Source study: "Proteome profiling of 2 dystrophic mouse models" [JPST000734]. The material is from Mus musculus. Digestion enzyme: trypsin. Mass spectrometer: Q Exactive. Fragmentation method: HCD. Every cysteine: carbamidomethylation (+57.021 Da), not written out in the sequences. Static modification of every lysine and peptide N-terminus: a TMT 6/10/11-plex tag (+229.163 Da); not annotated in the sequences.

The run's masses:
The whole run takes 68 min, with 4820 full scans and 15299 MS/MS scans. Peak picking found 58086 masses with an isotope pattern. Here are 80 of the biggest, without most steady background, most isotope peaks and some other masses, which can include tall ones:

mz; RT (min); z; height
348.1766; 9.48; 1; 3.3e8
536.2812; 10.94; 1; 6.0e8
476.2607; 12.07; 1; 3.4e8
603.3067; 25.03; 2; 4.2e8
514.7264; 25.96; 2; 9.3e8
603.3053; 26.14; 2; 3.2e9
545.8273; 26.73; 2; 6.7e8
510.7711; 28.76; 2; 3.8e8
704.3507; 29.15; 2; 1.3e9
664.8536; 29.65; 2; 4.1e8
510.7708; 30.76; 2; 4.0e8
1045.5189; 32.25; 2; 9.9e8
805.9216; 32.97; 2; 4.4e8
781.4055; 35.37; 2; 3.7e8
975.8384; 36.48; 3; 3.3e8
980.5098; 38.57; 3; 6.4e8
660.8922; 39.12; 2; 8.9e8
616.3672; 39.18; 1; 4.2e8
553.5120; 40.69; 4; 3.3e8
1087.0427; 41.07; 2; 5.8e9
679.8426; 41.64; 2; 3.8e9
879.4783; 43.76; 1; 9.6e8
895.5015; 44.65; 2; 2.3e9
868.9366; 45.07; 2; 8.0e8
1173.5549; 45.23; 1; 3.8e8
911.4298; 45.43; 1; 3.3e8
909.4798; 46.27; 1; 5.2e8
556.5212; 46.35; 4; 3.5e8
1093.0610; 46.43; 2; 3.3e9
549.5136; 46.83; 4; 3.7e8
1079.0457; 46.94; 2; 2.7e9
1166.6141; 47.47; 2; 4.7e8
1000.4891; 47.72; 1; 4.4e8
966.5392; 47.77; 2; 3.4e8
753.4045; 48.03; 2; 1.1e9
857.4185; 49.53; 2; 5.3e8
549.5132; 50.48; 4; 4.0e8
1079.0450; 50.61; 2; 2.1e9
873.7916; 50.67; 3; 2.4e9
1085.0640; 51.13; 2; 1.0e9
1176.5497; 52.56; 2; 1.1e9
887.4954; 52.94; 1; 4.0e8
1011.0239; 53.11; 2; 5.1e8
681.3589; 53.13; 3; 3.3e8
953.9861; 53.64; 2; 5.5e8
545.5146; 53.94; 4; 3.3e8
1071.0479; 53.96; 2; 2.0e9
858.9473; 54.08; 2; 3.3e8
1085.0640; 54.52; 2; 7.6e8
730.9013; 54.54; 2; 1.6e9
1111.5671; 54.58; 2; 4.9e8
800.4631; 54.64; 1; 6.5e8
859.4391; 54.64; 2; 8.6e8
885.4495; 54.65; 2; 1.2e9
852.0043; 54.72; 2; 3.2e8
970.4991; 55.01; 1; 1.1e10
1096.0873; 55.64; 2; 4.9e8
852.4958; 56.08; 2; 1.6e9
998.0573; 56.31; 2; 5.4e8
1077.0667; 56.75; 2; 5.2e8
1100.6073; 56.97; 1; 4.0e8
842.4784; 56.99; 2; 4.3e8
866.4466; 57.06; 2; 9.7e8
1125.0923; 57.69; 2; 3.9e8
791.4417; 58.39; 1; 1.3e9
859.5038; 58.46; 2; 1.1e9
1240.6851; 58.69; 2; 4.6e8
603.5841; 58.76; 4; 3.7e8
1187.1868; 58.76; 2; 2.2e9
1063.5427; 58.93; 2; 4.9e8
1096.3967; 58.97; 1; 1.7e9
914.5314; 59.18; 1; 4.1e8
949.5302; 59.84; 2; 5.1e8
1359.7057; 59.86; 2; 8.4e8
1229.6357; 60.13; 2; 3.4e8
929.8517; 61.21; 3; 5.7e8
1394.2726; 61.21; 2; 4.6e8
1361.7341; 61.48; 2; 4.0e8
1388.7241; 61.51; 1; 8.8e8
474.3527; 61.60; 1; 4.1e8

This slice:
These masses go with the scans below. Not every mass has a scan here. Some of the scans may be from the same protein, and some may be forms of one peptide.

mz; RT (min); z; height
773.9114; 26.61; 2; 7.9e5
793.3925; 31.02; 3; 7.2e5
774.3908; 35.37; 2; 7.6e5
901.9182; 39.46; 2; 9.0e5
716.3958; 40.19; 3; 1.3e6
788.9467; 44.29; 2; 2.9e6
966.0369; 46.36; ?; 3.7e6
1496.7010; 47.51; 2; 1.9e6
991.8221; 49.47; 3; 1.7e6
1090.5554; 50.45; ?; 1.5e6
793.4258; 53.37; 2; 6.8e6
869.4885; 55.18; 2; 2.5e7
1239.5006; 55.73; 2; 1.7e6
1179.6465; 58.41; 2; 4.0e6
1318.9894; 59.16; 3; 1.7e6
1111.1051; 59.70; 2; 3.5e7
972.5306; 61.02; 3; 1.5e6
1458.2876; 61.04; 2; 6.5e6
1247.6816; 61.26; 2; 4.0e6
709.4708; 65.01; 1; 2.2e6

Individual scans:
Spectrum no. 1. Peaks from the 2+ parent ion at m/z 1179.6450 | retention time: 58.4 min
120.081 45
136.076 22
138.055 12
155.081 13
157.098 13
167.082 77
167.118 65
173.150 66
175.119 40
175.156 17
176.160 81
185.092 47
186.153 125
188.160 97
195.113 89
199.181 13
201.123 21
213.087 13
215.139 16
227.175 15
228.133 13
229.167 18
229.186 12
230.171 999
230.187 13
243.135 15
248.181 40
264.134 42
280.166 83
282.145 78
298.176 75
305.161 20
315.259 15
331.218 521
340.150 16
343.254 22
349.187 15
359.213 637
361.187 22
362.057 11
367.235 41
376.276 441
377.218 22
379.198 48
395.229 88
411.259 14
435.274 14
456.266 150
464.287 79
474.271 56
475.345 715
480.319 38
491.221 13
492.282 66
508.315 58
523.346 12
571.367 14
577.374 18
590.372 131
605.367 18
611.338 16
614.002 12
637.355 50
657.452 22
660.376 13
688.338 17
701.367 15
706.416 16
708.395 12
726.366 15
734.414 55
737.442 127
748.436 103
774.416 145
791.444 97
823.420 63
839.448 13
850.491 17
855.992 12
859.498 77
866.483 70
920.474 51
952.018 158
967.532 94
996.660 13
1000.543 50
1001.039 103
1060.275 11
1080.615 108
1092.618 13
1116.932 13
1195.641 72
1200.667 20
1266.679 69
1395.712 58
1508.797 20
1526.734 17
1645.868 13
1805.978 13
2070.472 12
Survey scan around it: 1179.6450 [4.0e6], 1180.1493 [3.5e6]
Assignment: EPPPSLLEADLTEFDVK, 99%
From: Patatin-like phospholipase domain-containing protein 7 (Pnpla7, A2AJ88)
Explained peaks: 376.276 y1; 475.345 y2; 590.372 y3; 737.442 y4; 866.483 y5; 967.532 y6; 1080.615 y7; 1195.641 y8; 1266.679 y9; 1395.712 y10; 1508.797 y11; 1805.978 y14; 952.018 y15^2; 1000.543 y16^2; 359.213 b1; 456.266 b2; 850.491 b6; 1092.618 b8; 331.218 a1; 157.098 int PS-28; 167.082 int PS-18; 167.118 int PP-28; 185.092 int PS; 195.113 int PP; 199.181 int LL-28; 201.123 int SL; 215.139 int LT; 227.175 int LL; 243.135 int LE; 264.134 int PPS-18; 280.166 int PSL-18; 282.145 int PPS; 298.176 int PSL; 379.198 int PPPS; 395.229 int PPSL; 411.259 int PSLL; 492.282 int PPPSL; 508.315 int PPSLL; 605.367 int PPPSLL; 611.338 int PSLLEA; 637.355 int PPSLLE; 120.081 imm F; 230.171 cleaved tag; 1001.039 y16^2 iso1

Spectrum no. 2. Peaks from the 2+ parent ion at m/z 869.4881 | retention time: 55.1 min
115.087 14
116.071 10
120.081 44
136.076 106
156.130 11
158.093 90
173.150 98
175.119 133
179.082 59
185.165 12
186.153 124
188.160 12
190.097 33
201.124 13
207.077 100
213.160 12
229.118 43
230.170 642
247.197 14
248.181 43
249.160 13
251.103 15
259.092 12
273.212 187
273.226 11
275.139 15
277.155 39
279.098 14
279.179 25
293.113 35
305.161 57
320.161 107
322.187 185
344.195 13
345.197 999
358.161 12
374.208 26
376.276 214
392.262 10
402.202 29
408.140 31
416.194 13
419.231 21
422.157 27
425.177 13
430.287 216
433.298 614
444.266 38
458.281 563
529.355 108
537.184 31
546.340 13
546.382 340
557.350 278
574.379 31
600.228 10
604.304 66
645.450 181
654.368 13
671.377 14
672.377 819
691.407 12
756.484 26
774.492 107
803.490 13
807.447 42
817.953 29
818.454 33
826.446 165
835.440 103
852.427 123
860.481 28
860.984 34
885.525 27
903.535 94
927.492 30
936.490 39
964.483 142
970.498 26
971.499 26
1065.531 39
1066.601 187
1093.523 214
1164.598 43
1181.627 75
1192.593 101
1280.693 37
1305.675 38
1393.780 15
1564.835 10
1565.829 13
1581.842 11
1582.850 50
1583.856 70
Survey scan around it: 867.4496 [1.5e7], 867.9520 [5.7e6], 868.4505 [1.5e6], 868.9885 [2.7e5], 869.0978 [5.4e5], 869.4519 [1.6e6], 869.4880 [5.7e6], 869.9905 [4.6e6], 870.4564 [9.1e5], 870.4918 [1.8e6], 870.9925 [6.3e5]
Assignment: DLVDYEEVLGK, 99%
From: Aspartyl/asparaginyl beta-hydroxylase (Asph, Q8BSY0)
Explained peaks: 376.276 y1; 433.298 y2; 546.382 y3; 645.450 y4; 774.492 y5; 903.535 y6; 1066.601 y7; 1181.627 y8; 1280.693 y9; 1393.780 y10; 345.197 b1; 458.281 b2; 557.350 b3; 672.377 b4; 835.440 b5; 964.483 b6; 1093.523 b7; 1192.593 b8; 1305.675 b9; 756.484 y5-18; 885.525 y6-18; 1164.598 y8-17; 654.368 b4-18; 430.287 a2; 529.355 a3; 807.447 a5; 936.490 a6; 1065.531 a7; 860.481 prec-18^2; 185.165 int LV-28; 201.124 int EV-28; 213.160 int LV; 229.118 int EV; 251.103 int DY-28; 259.092 int EE; 279.098 int DY; 293.113 int YE; 358.161 int EEV; 408.140 int DYE; 422.157 int YEE; 537.184 int DYEE; 136.076 imm Y; 230.170 cleaved tag; 860.984 prec-18^2 iso1

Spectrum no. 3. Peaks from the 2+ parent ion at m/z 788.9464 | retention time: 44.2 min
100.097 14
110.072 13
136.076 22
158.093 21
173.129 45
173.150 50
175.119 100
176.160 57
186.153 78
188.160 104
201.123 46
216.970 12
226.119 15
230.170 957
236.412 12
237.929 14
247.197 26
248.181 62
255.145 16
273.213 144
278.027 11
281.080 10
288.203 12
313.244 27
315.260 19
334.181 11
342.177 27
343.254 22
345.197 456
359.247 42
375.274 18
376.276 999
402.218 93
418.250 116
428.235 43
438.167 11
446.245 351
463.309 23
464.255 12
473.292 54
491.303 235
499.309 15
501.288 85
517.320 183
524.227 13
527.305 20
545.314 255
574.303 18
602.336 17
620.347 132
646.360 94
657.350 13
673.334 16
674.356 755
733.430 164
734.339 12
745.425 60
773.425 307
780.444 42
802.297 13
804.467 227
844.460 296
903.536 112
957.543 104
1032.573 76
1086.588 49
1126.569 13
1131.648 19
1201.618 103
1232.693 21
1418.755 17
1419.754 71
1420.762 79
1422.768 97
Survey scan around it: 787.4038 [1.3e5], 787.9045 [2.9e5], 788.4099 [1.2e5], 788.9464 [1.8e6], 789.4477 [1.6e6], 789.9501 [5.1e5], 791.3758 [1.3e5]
Assignment: DTVEVALEDK, 99%
From: Filamin-C (Flnc, Q8VHX6)
Explained peaks: 376.276 y1; 491.303 y2; 620.347 y3; 733.430 y4; 804.467 y5; 903.536 y6; 1032.573 y7; 1131.648 y8; 1232.693 y9; 345.197 b1; 446.245 b2; 545.314 b3; 674.356 b4; 773.425 b5; 844.460 b6; 957.543 b7; 1086.588 b8; 1201.618 b9; 359.247 y1-17; 473.292 y2-18; 602.336 y3-18; 428.235 b2-18; 527.305 b3-18; 418.250 a2; 517.320 a3; 646.360 a4; 745.425 a5; 173.129 int TV-28; 201.123 int TV; 230.170 cleaved tag

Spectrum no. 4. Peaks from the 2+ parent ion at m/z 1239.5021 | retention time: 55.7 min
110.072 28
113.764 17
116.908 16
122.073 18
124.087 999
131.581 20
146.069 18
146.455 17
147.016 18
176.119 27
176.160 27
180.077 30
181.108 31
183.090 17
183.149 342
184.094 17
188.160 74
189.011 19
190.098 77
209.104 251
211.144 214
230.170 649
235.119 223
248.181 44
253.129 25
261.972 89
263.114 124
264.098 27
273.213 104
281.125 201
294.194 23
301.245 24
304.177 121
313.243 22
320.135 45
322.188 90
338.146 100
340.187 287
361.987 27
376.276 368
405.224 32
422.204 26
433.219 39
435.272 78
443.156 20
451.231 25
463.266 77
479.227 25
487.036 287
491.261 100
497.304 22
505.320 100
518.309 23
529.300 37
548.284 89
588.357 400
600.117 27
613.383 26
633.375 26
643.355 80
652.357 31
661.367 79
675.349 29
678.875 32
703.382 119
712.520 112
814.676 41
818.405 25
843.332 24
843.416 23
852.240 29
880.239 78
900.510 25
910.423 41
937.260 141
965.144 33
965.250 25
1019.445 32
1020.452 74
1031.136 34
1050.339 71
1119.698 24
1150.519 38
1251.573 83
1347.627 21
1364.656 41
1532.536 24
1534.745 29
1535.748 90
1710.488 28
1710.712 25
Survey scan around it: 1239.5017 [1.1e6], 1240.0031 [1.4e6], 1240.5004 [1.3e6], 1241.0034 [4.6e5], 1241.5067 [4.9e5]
Assignment: not identified

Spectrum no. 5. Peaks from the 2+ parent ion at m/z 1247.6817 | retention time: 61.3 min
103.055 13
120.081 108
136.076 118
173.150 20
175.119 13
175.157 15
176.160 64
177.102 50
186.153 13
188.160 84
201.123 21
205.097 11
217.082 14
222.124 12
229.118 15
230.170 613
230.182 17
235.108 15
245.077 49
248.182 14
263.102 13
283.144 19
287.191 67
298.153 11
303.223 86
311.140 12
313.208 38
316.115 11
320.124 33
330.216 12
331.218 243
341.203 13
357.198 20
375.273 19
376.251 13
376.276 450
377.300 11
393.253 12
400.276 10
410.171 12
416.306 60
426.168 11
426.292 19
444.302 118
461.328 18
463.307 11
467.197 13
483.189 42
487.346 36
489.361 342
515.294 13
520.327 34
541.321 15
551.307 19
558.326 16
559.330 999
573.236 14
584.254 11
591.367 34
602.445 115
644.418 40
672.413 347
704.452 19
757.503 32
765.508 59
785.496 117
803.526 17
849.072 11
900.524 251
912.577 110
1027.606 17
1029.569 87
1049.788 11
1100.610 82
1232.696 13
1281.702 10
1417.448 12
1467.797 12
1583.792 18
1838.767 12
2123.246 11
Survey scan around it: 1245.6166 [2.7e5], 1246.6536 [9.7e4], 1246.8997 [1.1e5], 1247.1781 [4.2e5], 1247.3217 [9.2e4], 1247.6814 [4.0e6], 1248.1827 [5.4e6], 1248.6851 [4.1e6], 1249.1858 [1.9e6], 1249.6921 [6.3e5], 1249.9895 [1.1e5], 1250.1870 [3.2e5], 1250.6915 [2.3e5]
Assignment: TLDLIDEAYGFDFYILK, 99%
From: Large ribosomal subunit protein bL28m (Mrpl28, Q9D1B9)
Explained peaks: 376.276 y1; 489.361 y2; 602.445 y3; 765.508 y4; 912.577 y5; 1027.606 y6; 331.218 b1; 444.302 b2; 559.330 b3; 672.413 b4; 785.496 b5; 900.524 b6; 1029.569 b7; 1100.610 b8; 426.292 b2-18; 541.321 b3-18; 303.223 a1; 416.306 a2; 644.418 a4; 757.503 a5; 177.102 int GF-28; 201.123 int LD-28; 205.097 int GF; 217.082 int DE-28; 229.118 int LD; 235.108 int AY; 245.077 int DE; 263.102 int FD; 283.144 int FY-28; 311.140 int FY; 316.115 int DEA; 320.124 int GFD; 410.171 int FDF; 426.168 int DFY; 467.197 int GFDF; 483.189 int YGFD; 573.236 int FDFY; 120.081 imm F; 136.076 imm Y; 230.170 cleaved tag

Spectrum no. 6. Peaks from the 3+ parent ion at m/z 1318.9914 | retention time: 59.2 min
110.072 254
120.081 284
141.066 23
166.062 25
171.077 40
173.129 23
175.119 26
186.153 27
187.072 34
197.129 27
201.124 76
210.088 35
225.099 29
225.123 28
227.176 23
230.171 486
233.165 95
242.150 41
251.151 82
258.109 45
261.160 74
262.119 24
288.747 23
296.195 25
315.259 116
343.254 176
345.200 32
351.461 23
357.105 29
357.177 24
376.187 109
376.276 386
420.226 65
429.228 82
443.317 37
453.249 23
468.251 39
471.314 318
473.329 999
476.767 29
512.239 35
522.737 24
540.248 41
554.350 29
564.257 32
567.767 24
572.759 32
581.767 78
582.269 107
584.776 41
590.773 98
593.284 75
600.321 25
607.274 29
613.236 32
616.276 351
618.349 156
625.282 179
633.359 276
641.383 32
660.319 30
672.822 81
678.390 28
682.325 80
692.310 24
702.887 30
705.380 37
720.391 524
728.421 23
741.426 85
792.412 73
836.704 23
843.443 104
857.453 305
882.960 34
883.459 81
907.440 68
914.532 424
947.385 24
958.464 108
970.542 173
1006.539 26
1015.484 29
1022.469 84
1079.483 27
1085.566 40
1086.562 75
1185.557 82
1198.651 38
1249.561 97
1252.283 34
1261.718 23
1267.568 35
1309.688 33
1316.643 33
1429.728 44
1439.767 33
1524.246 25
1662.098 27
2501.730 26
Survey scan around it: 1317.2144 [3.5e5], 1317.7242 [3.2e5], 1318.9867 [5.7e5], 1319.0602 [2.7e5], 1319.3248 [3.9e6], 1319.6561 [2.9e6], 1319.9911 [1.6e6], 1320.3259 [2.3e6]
Assignment: LQM[Oxidation]SSDDGTSLLFLDFGGAEGEIQLDLHSCPK, 99%
From: Alpha-1-syntrophin (Snta1, Q61234)
Explained peaks: 376.276 y1; 473.329 y2; 633.359 y3; 720.391 y4; 857.453 y5; 429.228 y5^2; 970.542 y6; 1085.566 y7; 1198.651 y8; 343.254 b1; 471.314 b2; 618.349 b3; 705.380 b4; 792.412 b5; 907.440 b6; 1022.469 b7; 1079.483 b8; 1267.568 b10; 420.226 y5-18^2; 476.767 y6-18^2; 1309.688 y9-17; 1429.728 y24-18^2; 554.350 b3-64; 641.383 b4-64; 843.443 b6-64; 958.464 b7-64; 1015.484 b8-64; 1249.561 b10-18; 315.259 a1; 443.317 a2; 173.129 int SL-28; 187.072 int EG; 201.124 int SL; 225.099 int HS; 227.176 int LL; 233.165 int LF-28; 242.150 int IQ; 251.151 int LH; 258.109 int GAE; 261.160 int LF; 262.119 int FGG; 357.177 int QLD; 376.187 int FLD; 110.072 imm H; 120.081 imm F; 230.171 cleaved tag

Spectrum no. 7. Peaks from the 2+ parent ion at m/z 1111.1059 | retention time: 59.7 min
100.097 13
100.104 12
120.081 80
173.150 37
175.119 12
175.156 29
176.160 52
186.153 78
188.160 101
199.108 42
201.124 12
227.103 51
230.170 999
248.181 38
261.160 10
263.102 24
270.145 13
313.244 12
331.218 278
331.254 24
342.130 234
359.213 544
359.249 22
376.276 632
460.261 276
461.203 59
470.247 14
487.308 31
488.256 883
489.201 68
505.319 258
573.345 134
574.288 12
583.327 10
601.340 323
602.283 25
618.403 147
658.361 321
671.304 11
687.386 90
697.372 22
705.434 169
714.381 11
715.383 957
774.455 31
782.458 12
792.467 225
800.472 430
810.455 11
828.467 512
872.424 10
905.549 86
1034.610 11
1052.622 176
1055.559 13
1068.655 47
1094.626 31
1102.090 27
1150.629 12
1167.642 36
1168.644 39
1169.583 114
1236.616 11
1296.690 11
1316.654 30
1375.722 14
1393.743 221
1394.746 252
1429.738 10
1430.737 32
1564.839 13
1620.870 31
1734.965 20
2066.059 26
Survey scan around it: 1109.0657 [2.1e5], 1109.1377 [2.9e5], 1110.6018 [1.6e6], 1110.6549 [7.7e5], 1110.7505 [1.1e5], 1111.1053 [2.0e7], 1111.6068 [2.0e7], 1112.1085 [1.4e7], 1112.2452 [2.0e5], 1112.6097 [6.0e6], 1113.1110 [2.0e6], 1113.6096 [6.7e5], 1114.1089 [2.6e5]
Assignment: EELGGLPEDFLSSLEK, 99%
From: Thimet oligopeptidase (Thop1, Q8C1A5)
Explained peaks: 376.276 y1; 505.319 y2; 618.403 y3; 705.434 y4; 792.467 y5; 905.549 y6; 1052.622 y7; 1167.642 y8; 1296.690 y9; 1393.743 y10; 697.372 y10^2; 1620.870 y13; 359.213 b1; 488.256 b2; 601.340 b3; 658.361 b4; 715.383 b5; 828.467 b6; 1169.583 b9; 1316.654 b10; 1429.738 b11; 359.249 y1-17; 487.308 y2-18; 774.455 y5-18; 1034.610 y7-18; 1150.629 y8-17; 1375.722 y10-18; 470.247 b2-18; 583.327 b3-18; 810.455 b6-18; 331.218 a1; 460.261 a2; 573.345 a3; 687.386 a5; 800.472 a6; 1102.090 prec-18^2; 199.108 int PE-28; 201.124 int LS; 227.103 int PE; 261.160 int FL; 263.102 int DF; 342.130 int PED; 489.201 int PEDF; 602.283 int PEDFL; 120.081 imm F; 230.170 cleaved tag; 1168.644 y8 iso1; 1394.746 y10 iso1

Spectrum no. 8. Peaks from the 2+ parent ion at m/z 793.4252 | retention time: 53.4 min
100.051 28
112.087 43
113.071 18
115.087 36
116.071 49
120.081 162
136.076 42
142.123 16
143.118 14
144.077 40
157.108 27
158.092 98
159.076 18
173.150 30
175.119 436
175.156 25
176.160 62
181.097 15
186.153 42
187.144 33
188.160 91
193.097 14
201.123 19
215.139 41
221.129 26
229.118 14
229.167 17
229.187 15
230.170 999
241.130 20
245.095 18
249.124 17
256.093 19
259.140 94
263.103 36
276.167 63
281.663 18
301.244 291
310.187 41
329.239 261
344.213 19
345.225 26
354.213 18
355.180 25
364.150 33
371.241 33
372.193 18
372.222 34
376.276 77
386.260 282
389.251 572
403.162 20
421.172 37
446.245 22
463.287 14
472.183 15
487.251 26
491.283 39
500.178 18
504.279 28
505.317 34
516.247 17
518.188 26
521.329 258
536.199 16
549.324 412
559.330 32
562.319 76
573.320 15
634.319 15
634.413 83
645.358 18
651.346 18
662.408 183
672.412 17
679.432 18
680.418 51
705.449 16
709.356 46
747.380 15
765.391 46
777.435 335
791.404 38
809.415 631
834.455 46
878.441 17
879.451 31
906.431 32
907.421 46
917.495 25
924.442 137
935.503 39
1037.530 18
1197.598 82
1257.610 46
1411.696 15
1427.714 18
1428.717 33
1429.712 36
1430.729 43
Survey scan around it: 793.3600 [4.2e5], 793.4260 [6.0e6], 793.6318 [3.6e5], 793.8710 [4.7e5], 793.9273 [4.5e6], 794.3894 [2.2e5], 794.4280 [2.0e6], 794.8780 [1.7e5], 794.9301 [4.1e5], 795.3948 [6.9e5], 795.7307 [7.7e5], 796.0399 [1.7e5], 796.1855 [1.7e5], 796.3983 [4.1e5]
Assignment: VGYIN[Deamidated]GTFDLTR, 99%
From: Ubiquitin carboxyl-terminal hydrolase 47 (Usp47, Q8BY87)
Explained peaks: 175.119 y1; 276.167 y2; 389.251 y3; 504.279 y4; 651.346 y5; 809.415 y7; 924.442 y8; 1037.530 y9; 1257.610 y11; 329.239 b1; 386.260 b2; 549.324 b3; 662.408 b4; 777.435 b5; 834.455 b6; 935.503 b7; 1197.598 b9; 157.108 y1-18; 158.092 y1-17; 259.140 y2-17; 371.241 y3-18; 372.222 y3-17; 487.251 y4-17; 634.319 y5-17; 791.404 y7-18; 906.431 y8-18; 907.421 y8-17; 917.495 b7-18; 301.244 a1; 521.329 a3; 634.413 a4; 159.076 int GT; 187.144 int LT-28; 201.123 int IN[Deamidated]-28; 215.139 int LT; 221.129 int TF-28; 229.118 int IN[Deamidated]; 249.124 int TF; 263.103 int FD; 364.150 int TFD; 421.172 int N[Deamidated]GTF; 112.087 imm R-17; 120.081 imm F; 136.076 imm Y; 230.170 cleaved tag

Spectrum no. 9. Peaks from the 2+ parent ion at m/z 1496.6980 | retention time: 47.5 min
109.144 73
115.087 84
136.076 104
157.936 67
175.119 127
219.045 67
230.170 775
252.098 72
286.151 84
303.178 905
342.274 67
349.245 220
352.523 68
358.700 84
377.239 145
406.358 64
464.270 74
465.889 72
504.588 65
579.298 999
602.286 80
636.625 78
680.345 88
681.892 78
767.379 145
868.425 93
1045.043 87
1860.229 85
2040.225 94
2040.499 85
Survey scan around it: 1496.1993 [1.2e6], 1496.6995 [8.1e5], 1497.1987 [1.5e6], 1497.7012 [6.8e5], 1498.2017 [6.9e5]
Assignment: FSDTSTPQNTGYLCEASTLSPSDQR with an M+1 precursor, 90%
From: Dystonin (Dst, Q91ZU6)
Explained peaks: 175.119 y1; 303.178 y2; 602.286 y5; 377.239 b1; 464.270 b2; 579.298 b3; 680.345 b4; 767.379 b5; 868.425 b6; 286.151 y2-17; 349.245 a1; 136.076 imm Y; 230.170 cleaved tag

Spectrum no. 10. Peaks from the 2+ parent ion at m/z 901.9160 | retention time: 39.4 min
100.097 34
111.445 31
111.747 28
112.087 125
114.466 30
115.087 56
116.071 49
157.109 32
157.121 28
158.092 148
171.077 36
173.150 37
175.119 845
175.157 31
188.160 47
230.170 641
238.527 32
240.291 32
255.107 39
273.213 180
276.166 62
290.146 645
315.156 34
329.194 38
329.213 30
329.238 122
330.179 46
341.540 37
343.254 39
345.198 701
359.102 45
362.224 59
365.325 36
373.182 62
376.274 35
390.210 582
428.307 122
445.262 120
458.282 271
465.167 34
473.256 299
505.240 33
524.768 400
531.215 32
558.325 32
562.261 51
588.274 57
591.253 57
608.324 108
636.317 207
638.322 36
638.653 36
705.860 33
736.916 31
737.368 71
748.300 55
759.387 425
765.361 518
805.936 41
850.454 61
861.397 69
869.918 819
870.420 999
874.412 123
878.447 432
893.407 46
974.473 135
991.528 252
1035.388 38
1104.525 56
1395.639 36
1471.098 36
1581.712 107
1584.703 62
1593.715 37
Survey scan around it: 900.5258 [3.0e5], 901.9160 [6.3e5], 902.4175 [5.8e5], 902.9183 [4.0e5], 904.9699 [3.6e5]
Assignment: DQYELLCM[Oxidation]DNTR, 99%
From: Inhibitor of carbonic anhydrase (Inhca, Q9DBD0)
Explained peaks: 175.119 y1; 276.166 y2; 390.210 y3; 505.240 y4; 345.198 b1; 473.256 b2; 636.317 b3; 765.361 b4; 878.447 b5; 991.528 b6; 157.109 y1-18; 158.092 y1-17; 373.182 y3-17; 588.274 y5-64; 748.300 y6-64; 974.473 y8-64; 445.262 a2; 608.324 a3; 737.368 a4; 850.454 a5; 869.918 prec-64^2; 893.407 prec-17^2; 112.087 imm R-17; 230.170 cleaved tag; 870.420 prec-64^2 iso1

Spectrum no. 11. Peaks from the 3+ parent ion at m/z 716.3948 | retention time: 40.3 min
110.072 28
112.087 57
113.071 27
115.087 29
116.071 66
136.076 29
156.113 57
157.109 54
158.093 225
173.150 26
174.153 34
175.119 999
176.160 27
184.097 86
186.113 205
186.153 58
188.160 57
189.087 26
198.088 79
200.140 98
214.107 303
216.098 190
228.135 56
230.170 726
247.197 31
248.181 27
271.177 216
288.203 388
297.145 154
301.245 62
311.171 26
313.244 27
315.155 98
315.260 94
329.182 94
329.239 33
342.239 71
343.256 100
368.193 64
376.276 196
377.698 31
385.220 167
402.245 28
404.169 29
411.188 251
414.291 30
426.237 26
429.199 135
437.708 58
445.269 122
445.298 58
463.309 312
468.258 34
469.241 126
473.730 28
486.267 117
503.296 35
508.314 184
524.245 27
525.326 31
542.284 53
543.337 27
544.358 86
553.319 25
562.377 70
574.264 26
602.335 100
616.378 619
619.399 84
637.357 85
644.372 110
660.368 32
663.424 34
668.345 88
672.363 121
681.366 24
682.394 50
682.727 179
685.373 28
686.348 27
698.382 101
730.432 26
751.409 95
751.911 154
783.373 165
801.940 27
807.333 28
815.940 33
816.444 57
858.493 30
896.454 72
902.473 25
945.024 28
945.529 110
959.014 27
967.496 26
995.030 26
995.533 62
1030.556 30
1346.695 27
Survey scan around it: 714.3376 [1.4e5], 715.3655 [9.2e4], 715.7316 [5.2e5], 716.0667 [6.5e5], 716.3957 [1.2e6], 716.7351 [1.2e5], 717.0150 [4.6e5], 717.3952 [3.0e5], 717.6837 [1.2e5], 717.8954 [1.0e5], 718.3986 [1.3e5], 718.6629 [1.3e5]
Assignment: none found

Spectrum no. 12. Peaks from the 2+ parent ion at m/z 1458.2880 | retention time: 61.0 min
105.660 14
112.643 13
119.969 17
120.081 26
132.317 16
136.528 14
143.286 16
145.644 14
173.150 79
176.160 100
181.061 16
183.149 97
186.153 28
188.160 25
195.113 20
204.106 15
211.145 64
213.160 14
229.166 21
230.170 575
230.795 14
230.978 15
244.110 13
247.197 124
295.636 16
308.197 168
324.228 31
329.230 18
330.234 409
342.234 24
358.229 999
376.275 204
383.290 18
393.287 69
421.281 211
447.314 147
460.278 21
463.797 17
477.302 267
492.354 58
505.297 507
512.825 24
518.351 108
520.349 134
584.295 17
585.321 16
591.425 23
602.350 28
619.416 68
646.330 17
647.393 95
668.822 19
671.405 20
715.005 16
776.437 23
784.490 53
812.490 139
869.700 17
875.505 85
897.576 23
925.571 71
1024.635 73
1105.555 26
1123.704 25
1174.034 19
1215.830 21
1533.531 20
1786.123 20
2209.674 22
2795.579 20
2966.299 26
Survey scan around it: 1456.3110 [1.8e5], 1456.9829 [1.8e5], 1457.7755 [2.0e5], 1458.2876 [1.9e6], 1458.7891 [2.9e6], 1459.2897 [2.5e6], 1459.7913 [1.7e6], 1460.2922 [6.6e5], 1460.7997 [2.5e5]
Assignment: QFPPILVVLASAESEDDVEEAAK, 99%
From: Collagen alpha-6(VI) chain (Col6a6, Q8C6K9) (or a close relative)
Explained peaks: 376.275 y1; 447.314 y2; 518.351 y3; 647.393 y4; 776.437 y5; 875.505 y6; 1105.555 y8; 358.229 b1; 505.297 b2; 602.350 b3; 812.490 b5; 925.571 b6; 1024.635 b7; 1123.704 b8; 585.321 b3-17; 330.234 a1; 477.302 a2; 784.490 a5; 897.576 a6; 183.149 int PI-28; 195.113 int PP; 211.145 int PI; 213.160 int LV; 308.197 int PPI; 324.228 int PIL; 421.281 int PPIL; 520.349 int PPILV; 619.416 int PPILVV; 120.081 imm F; 230.170 cleaved tag

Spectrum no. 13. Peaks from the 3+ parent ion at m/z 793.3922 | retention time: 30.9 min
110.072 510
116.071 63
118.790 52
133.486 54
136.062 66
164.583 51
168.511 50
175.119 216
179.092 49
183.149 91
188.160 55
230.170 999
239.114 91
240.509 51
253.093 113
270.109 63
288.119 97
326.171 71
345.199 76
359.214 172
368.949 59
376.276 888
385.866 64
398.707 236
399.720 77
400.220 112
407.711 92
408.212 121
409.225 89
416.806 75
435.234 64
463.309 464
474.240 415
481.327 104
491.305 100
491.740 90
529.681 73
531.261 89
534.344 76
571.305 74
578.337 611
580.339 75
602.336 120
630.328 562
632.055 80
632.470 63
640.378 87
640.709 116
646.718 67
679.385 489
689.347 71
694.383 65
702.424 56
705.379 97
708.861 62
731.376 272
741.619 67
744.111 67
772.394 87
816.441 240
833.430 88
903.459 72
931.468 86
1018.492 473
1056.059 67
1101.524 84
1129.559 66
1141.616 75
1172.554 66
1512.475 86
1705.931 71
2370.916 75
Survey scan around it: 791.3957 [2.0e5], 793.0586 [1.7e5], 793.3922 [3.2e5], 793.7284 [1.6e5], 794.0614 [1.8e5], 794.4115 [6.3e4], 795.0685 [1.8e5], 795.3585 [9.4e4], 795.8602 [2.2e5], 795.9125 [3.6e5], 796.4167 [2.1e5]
Assignment: EN[Deamidated]GVTTADM[Oxidation]APLDHTSDK with an M+1 precursor, 80% or something unlisted, 20%
From: Ubiquitin carboxyl-terminal hydrolase 47 (Usp47, Q8BY87), if the peptide is right
Explained peaks: 376.276 y1; 491.305 y2; 578.337 y3; 679.385 y4; 816.441 y5; 931.468 y6; 1141.616 y8; 571.305 y8^2; 359.214 b1; 474.240 b2; 531.261 b3; 630.328 b4; 731.376 b5; 903.459 b7; 1018.492 b8; 399.720 y5-18^2; 1101.524 b9-64; 602.336 a4; 239.114 int HT; 253.093 int DH; 270.109 int TAD-18; 288.119 int TAD; 326.171 int PLD; 110.072 imm H; 230.170 cleaved tag; 400.220 y5-18^2 iso1

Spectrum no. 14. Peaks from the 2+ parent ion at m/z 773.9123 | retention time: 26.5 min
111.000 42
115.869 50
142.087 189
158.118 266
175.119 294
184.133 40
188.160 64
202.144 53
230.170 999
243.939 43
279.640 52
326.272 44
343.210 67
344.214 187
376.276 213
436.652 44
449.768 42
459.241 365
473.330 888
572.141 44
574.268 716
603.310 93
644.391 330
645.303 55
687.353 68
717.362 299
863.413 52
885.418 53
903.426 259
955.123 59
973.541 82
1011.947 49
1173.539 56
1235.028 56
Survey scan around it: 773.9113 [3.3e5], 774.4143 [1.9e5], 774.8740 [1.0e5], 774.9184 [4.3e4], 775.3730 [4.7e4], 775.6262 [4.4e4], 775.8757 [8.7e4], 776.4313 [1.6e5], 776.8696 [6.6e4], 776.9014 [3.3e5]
Assignment: NDDITDGNPK, 99%
From: Dystonin (Dst, Q91ZU6) (or a close relative)
Explained peaks: 376.276 y1; 473.330 y2; 644.391 y4; 344.214 b1; 459.241 b2; 574.268 b3; 687.353 b4; 903.426 b6; 885.418 b6-18; 230.170 cleaved tag

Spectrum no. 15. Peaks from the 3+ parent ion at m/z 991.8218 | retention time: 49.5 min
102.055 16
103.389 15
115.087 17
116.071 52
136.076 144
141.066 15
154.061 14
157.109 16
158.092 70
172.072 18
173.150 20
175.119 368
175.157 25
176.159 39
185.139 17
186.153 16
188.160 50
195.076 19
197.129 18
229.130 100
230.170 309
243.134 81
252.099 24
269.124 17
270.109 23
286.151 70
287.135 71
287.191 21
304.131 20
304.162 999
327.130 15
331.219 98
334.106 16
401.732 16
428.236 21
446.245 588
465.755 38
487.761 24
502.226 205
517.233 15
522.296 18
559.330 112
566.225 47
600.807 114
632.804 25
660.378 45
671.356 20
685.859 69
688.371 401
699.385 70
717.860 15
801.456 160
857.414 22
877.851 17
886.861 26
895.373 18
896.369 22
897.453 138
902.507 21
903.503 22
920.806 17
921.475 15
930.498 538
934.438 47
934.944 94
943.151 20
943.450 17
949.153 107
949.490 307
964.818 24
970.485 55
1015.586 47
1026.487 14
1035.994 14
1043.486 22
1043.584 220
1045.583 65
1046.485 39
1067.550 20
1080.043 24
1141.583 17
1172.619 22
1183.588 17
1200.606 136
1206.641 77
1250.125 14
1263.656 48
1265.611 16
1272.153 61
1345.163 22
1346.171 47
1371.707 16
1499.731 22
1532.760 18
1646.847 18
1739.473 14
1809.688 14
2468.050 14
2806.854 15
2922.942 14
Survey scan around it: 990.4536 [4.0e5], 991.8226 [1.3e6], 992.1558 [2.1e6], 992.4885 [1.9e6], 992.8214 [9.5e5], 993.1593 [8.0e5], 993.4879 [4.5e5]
Assignment: TDIELEIYGM[Oxidation]EGIPEKDM[Oxidation]DER, 99%
From: BUB3-interacting and GLEBS motif-containing protein ZNF207 (Znf207, Q9JMD0)
Explained peaks: 175.119 y1; 304.162 y2; 566.225 y4; 632.804 y8^2; 717.860 y10^2; 331.219 b1; 446.245 b2; 559.330 b3; 688.371 b4; 801.456 b5; 930.498 b6; 1043.584 b7; 1206.641 b8; 157.109 y1-18; 158.092 y1-17; 286.151 y2-18; 287.135 y2-17; 502.226 y4-64; 1200.606 y8-64; 600.807 y8-64^2; 685.859 y10-64^2; 428.236 b2-18; 1532.760 b12-64; 660.378 a4; 902.507 a6; 1015.586 a7; 970.485 prec-64^3; 243.134 int IE; 334.106 int GM[Oxidation]E; 699.385 int PEKD; 102.055 imm E; 136.076 imm Y; 230.170 cleaved tag; 903.503 a6 iso1

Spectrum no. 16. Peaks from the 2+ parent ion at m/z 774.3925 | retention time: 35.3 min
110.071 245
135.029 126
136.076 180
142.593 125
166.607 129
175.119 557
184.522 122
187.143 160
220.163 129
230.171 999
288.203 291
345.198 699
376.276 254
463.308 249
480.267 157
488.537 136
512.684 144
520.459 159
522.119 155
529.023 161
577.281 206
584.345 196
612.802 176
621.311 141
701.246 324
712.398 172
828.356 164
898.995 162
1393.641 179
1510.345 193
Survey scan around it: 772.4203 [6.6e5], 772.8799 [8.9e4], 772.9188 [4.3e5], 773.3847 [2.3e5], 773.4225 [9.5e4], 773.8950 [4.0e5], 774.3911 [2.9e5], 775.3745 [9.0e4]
Assignment: no reliable match

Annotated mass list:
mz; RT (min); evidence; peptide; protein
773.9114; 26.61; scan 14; NDDITDGNPK; Dst (or a close relative)
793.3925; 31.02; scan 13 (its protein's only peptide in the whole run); EN[Deamidated]GVTTADM[Oxidation]APLDHTSDK with an M+1 precursor (uncertain); Usp47, if the peptide is right (rests on one peptide)
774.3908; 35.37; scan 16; no label; -
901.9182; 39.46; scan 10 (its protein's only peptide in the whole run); DQYELLCM[Oxidation]DNTR; Inhca (rests on one peptide)
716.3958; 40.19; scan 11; no label; -
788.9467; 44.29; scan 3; DTVEVALEDK; Flnc
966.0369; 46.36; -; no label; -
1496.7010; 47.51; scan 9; FSDTSTPQNTGYLCEASTLSPSDQR with an M+1 precursor; Dst
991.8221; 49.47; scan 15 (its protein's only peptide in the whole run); TDIELEIYGM[Oxidation]EGIPEKDM[Oxidation]DER; Znf207 (rests on one peptide)
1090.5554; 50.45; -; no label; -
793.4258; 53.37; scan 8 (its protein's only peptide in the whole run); VGYIN[Deamidated]GTFDLTR; Usp47 (rests on one peptide)
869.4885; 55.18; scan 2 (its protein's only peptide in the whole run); DLVDYEEVLGK; Asph (rests on one peptide)
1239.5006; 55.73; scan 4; no label; -
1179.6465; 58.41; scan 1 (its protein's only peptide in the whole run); EPPPSLLEADLTEFDVK; Pnpla7 (rests on one peptide)
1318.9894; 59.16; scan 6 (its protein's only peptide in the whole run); LQM[Oxidation]SSDDGTSLLFLDFGGAEGEIQLDLHSCPK; Snta1 (rests on one peptide)
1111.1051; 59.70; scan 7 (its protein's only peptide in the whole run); EELGGLPEDFLSSLEK; Thop1 (rests on one peptide)
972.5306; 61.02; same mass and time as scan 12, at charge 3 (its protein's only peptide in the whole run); QFPPILVVLASAESEDDVEEAAK; Col6a6 (or a close relative) (rests on one peptide)
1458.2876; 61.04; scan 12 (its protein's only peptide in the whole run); QFPPILVVLASAESEDDVEEAAK; Col6a6 (or a close relative) (rests on one peptide)
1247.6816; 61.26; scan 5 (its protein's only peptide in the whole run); TLDLIDEAYGFDFYILK; Mrpl28 (rests on one peptide)
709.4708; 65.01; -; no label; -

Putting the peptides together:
- Scans 9 and 14: 2 peptides of Dystonin (Dst, Q91ZU6). These scans cover residues 115-124 and 2222-2246 of its 7393 residues. 1 of the peptides could also come from a close relative.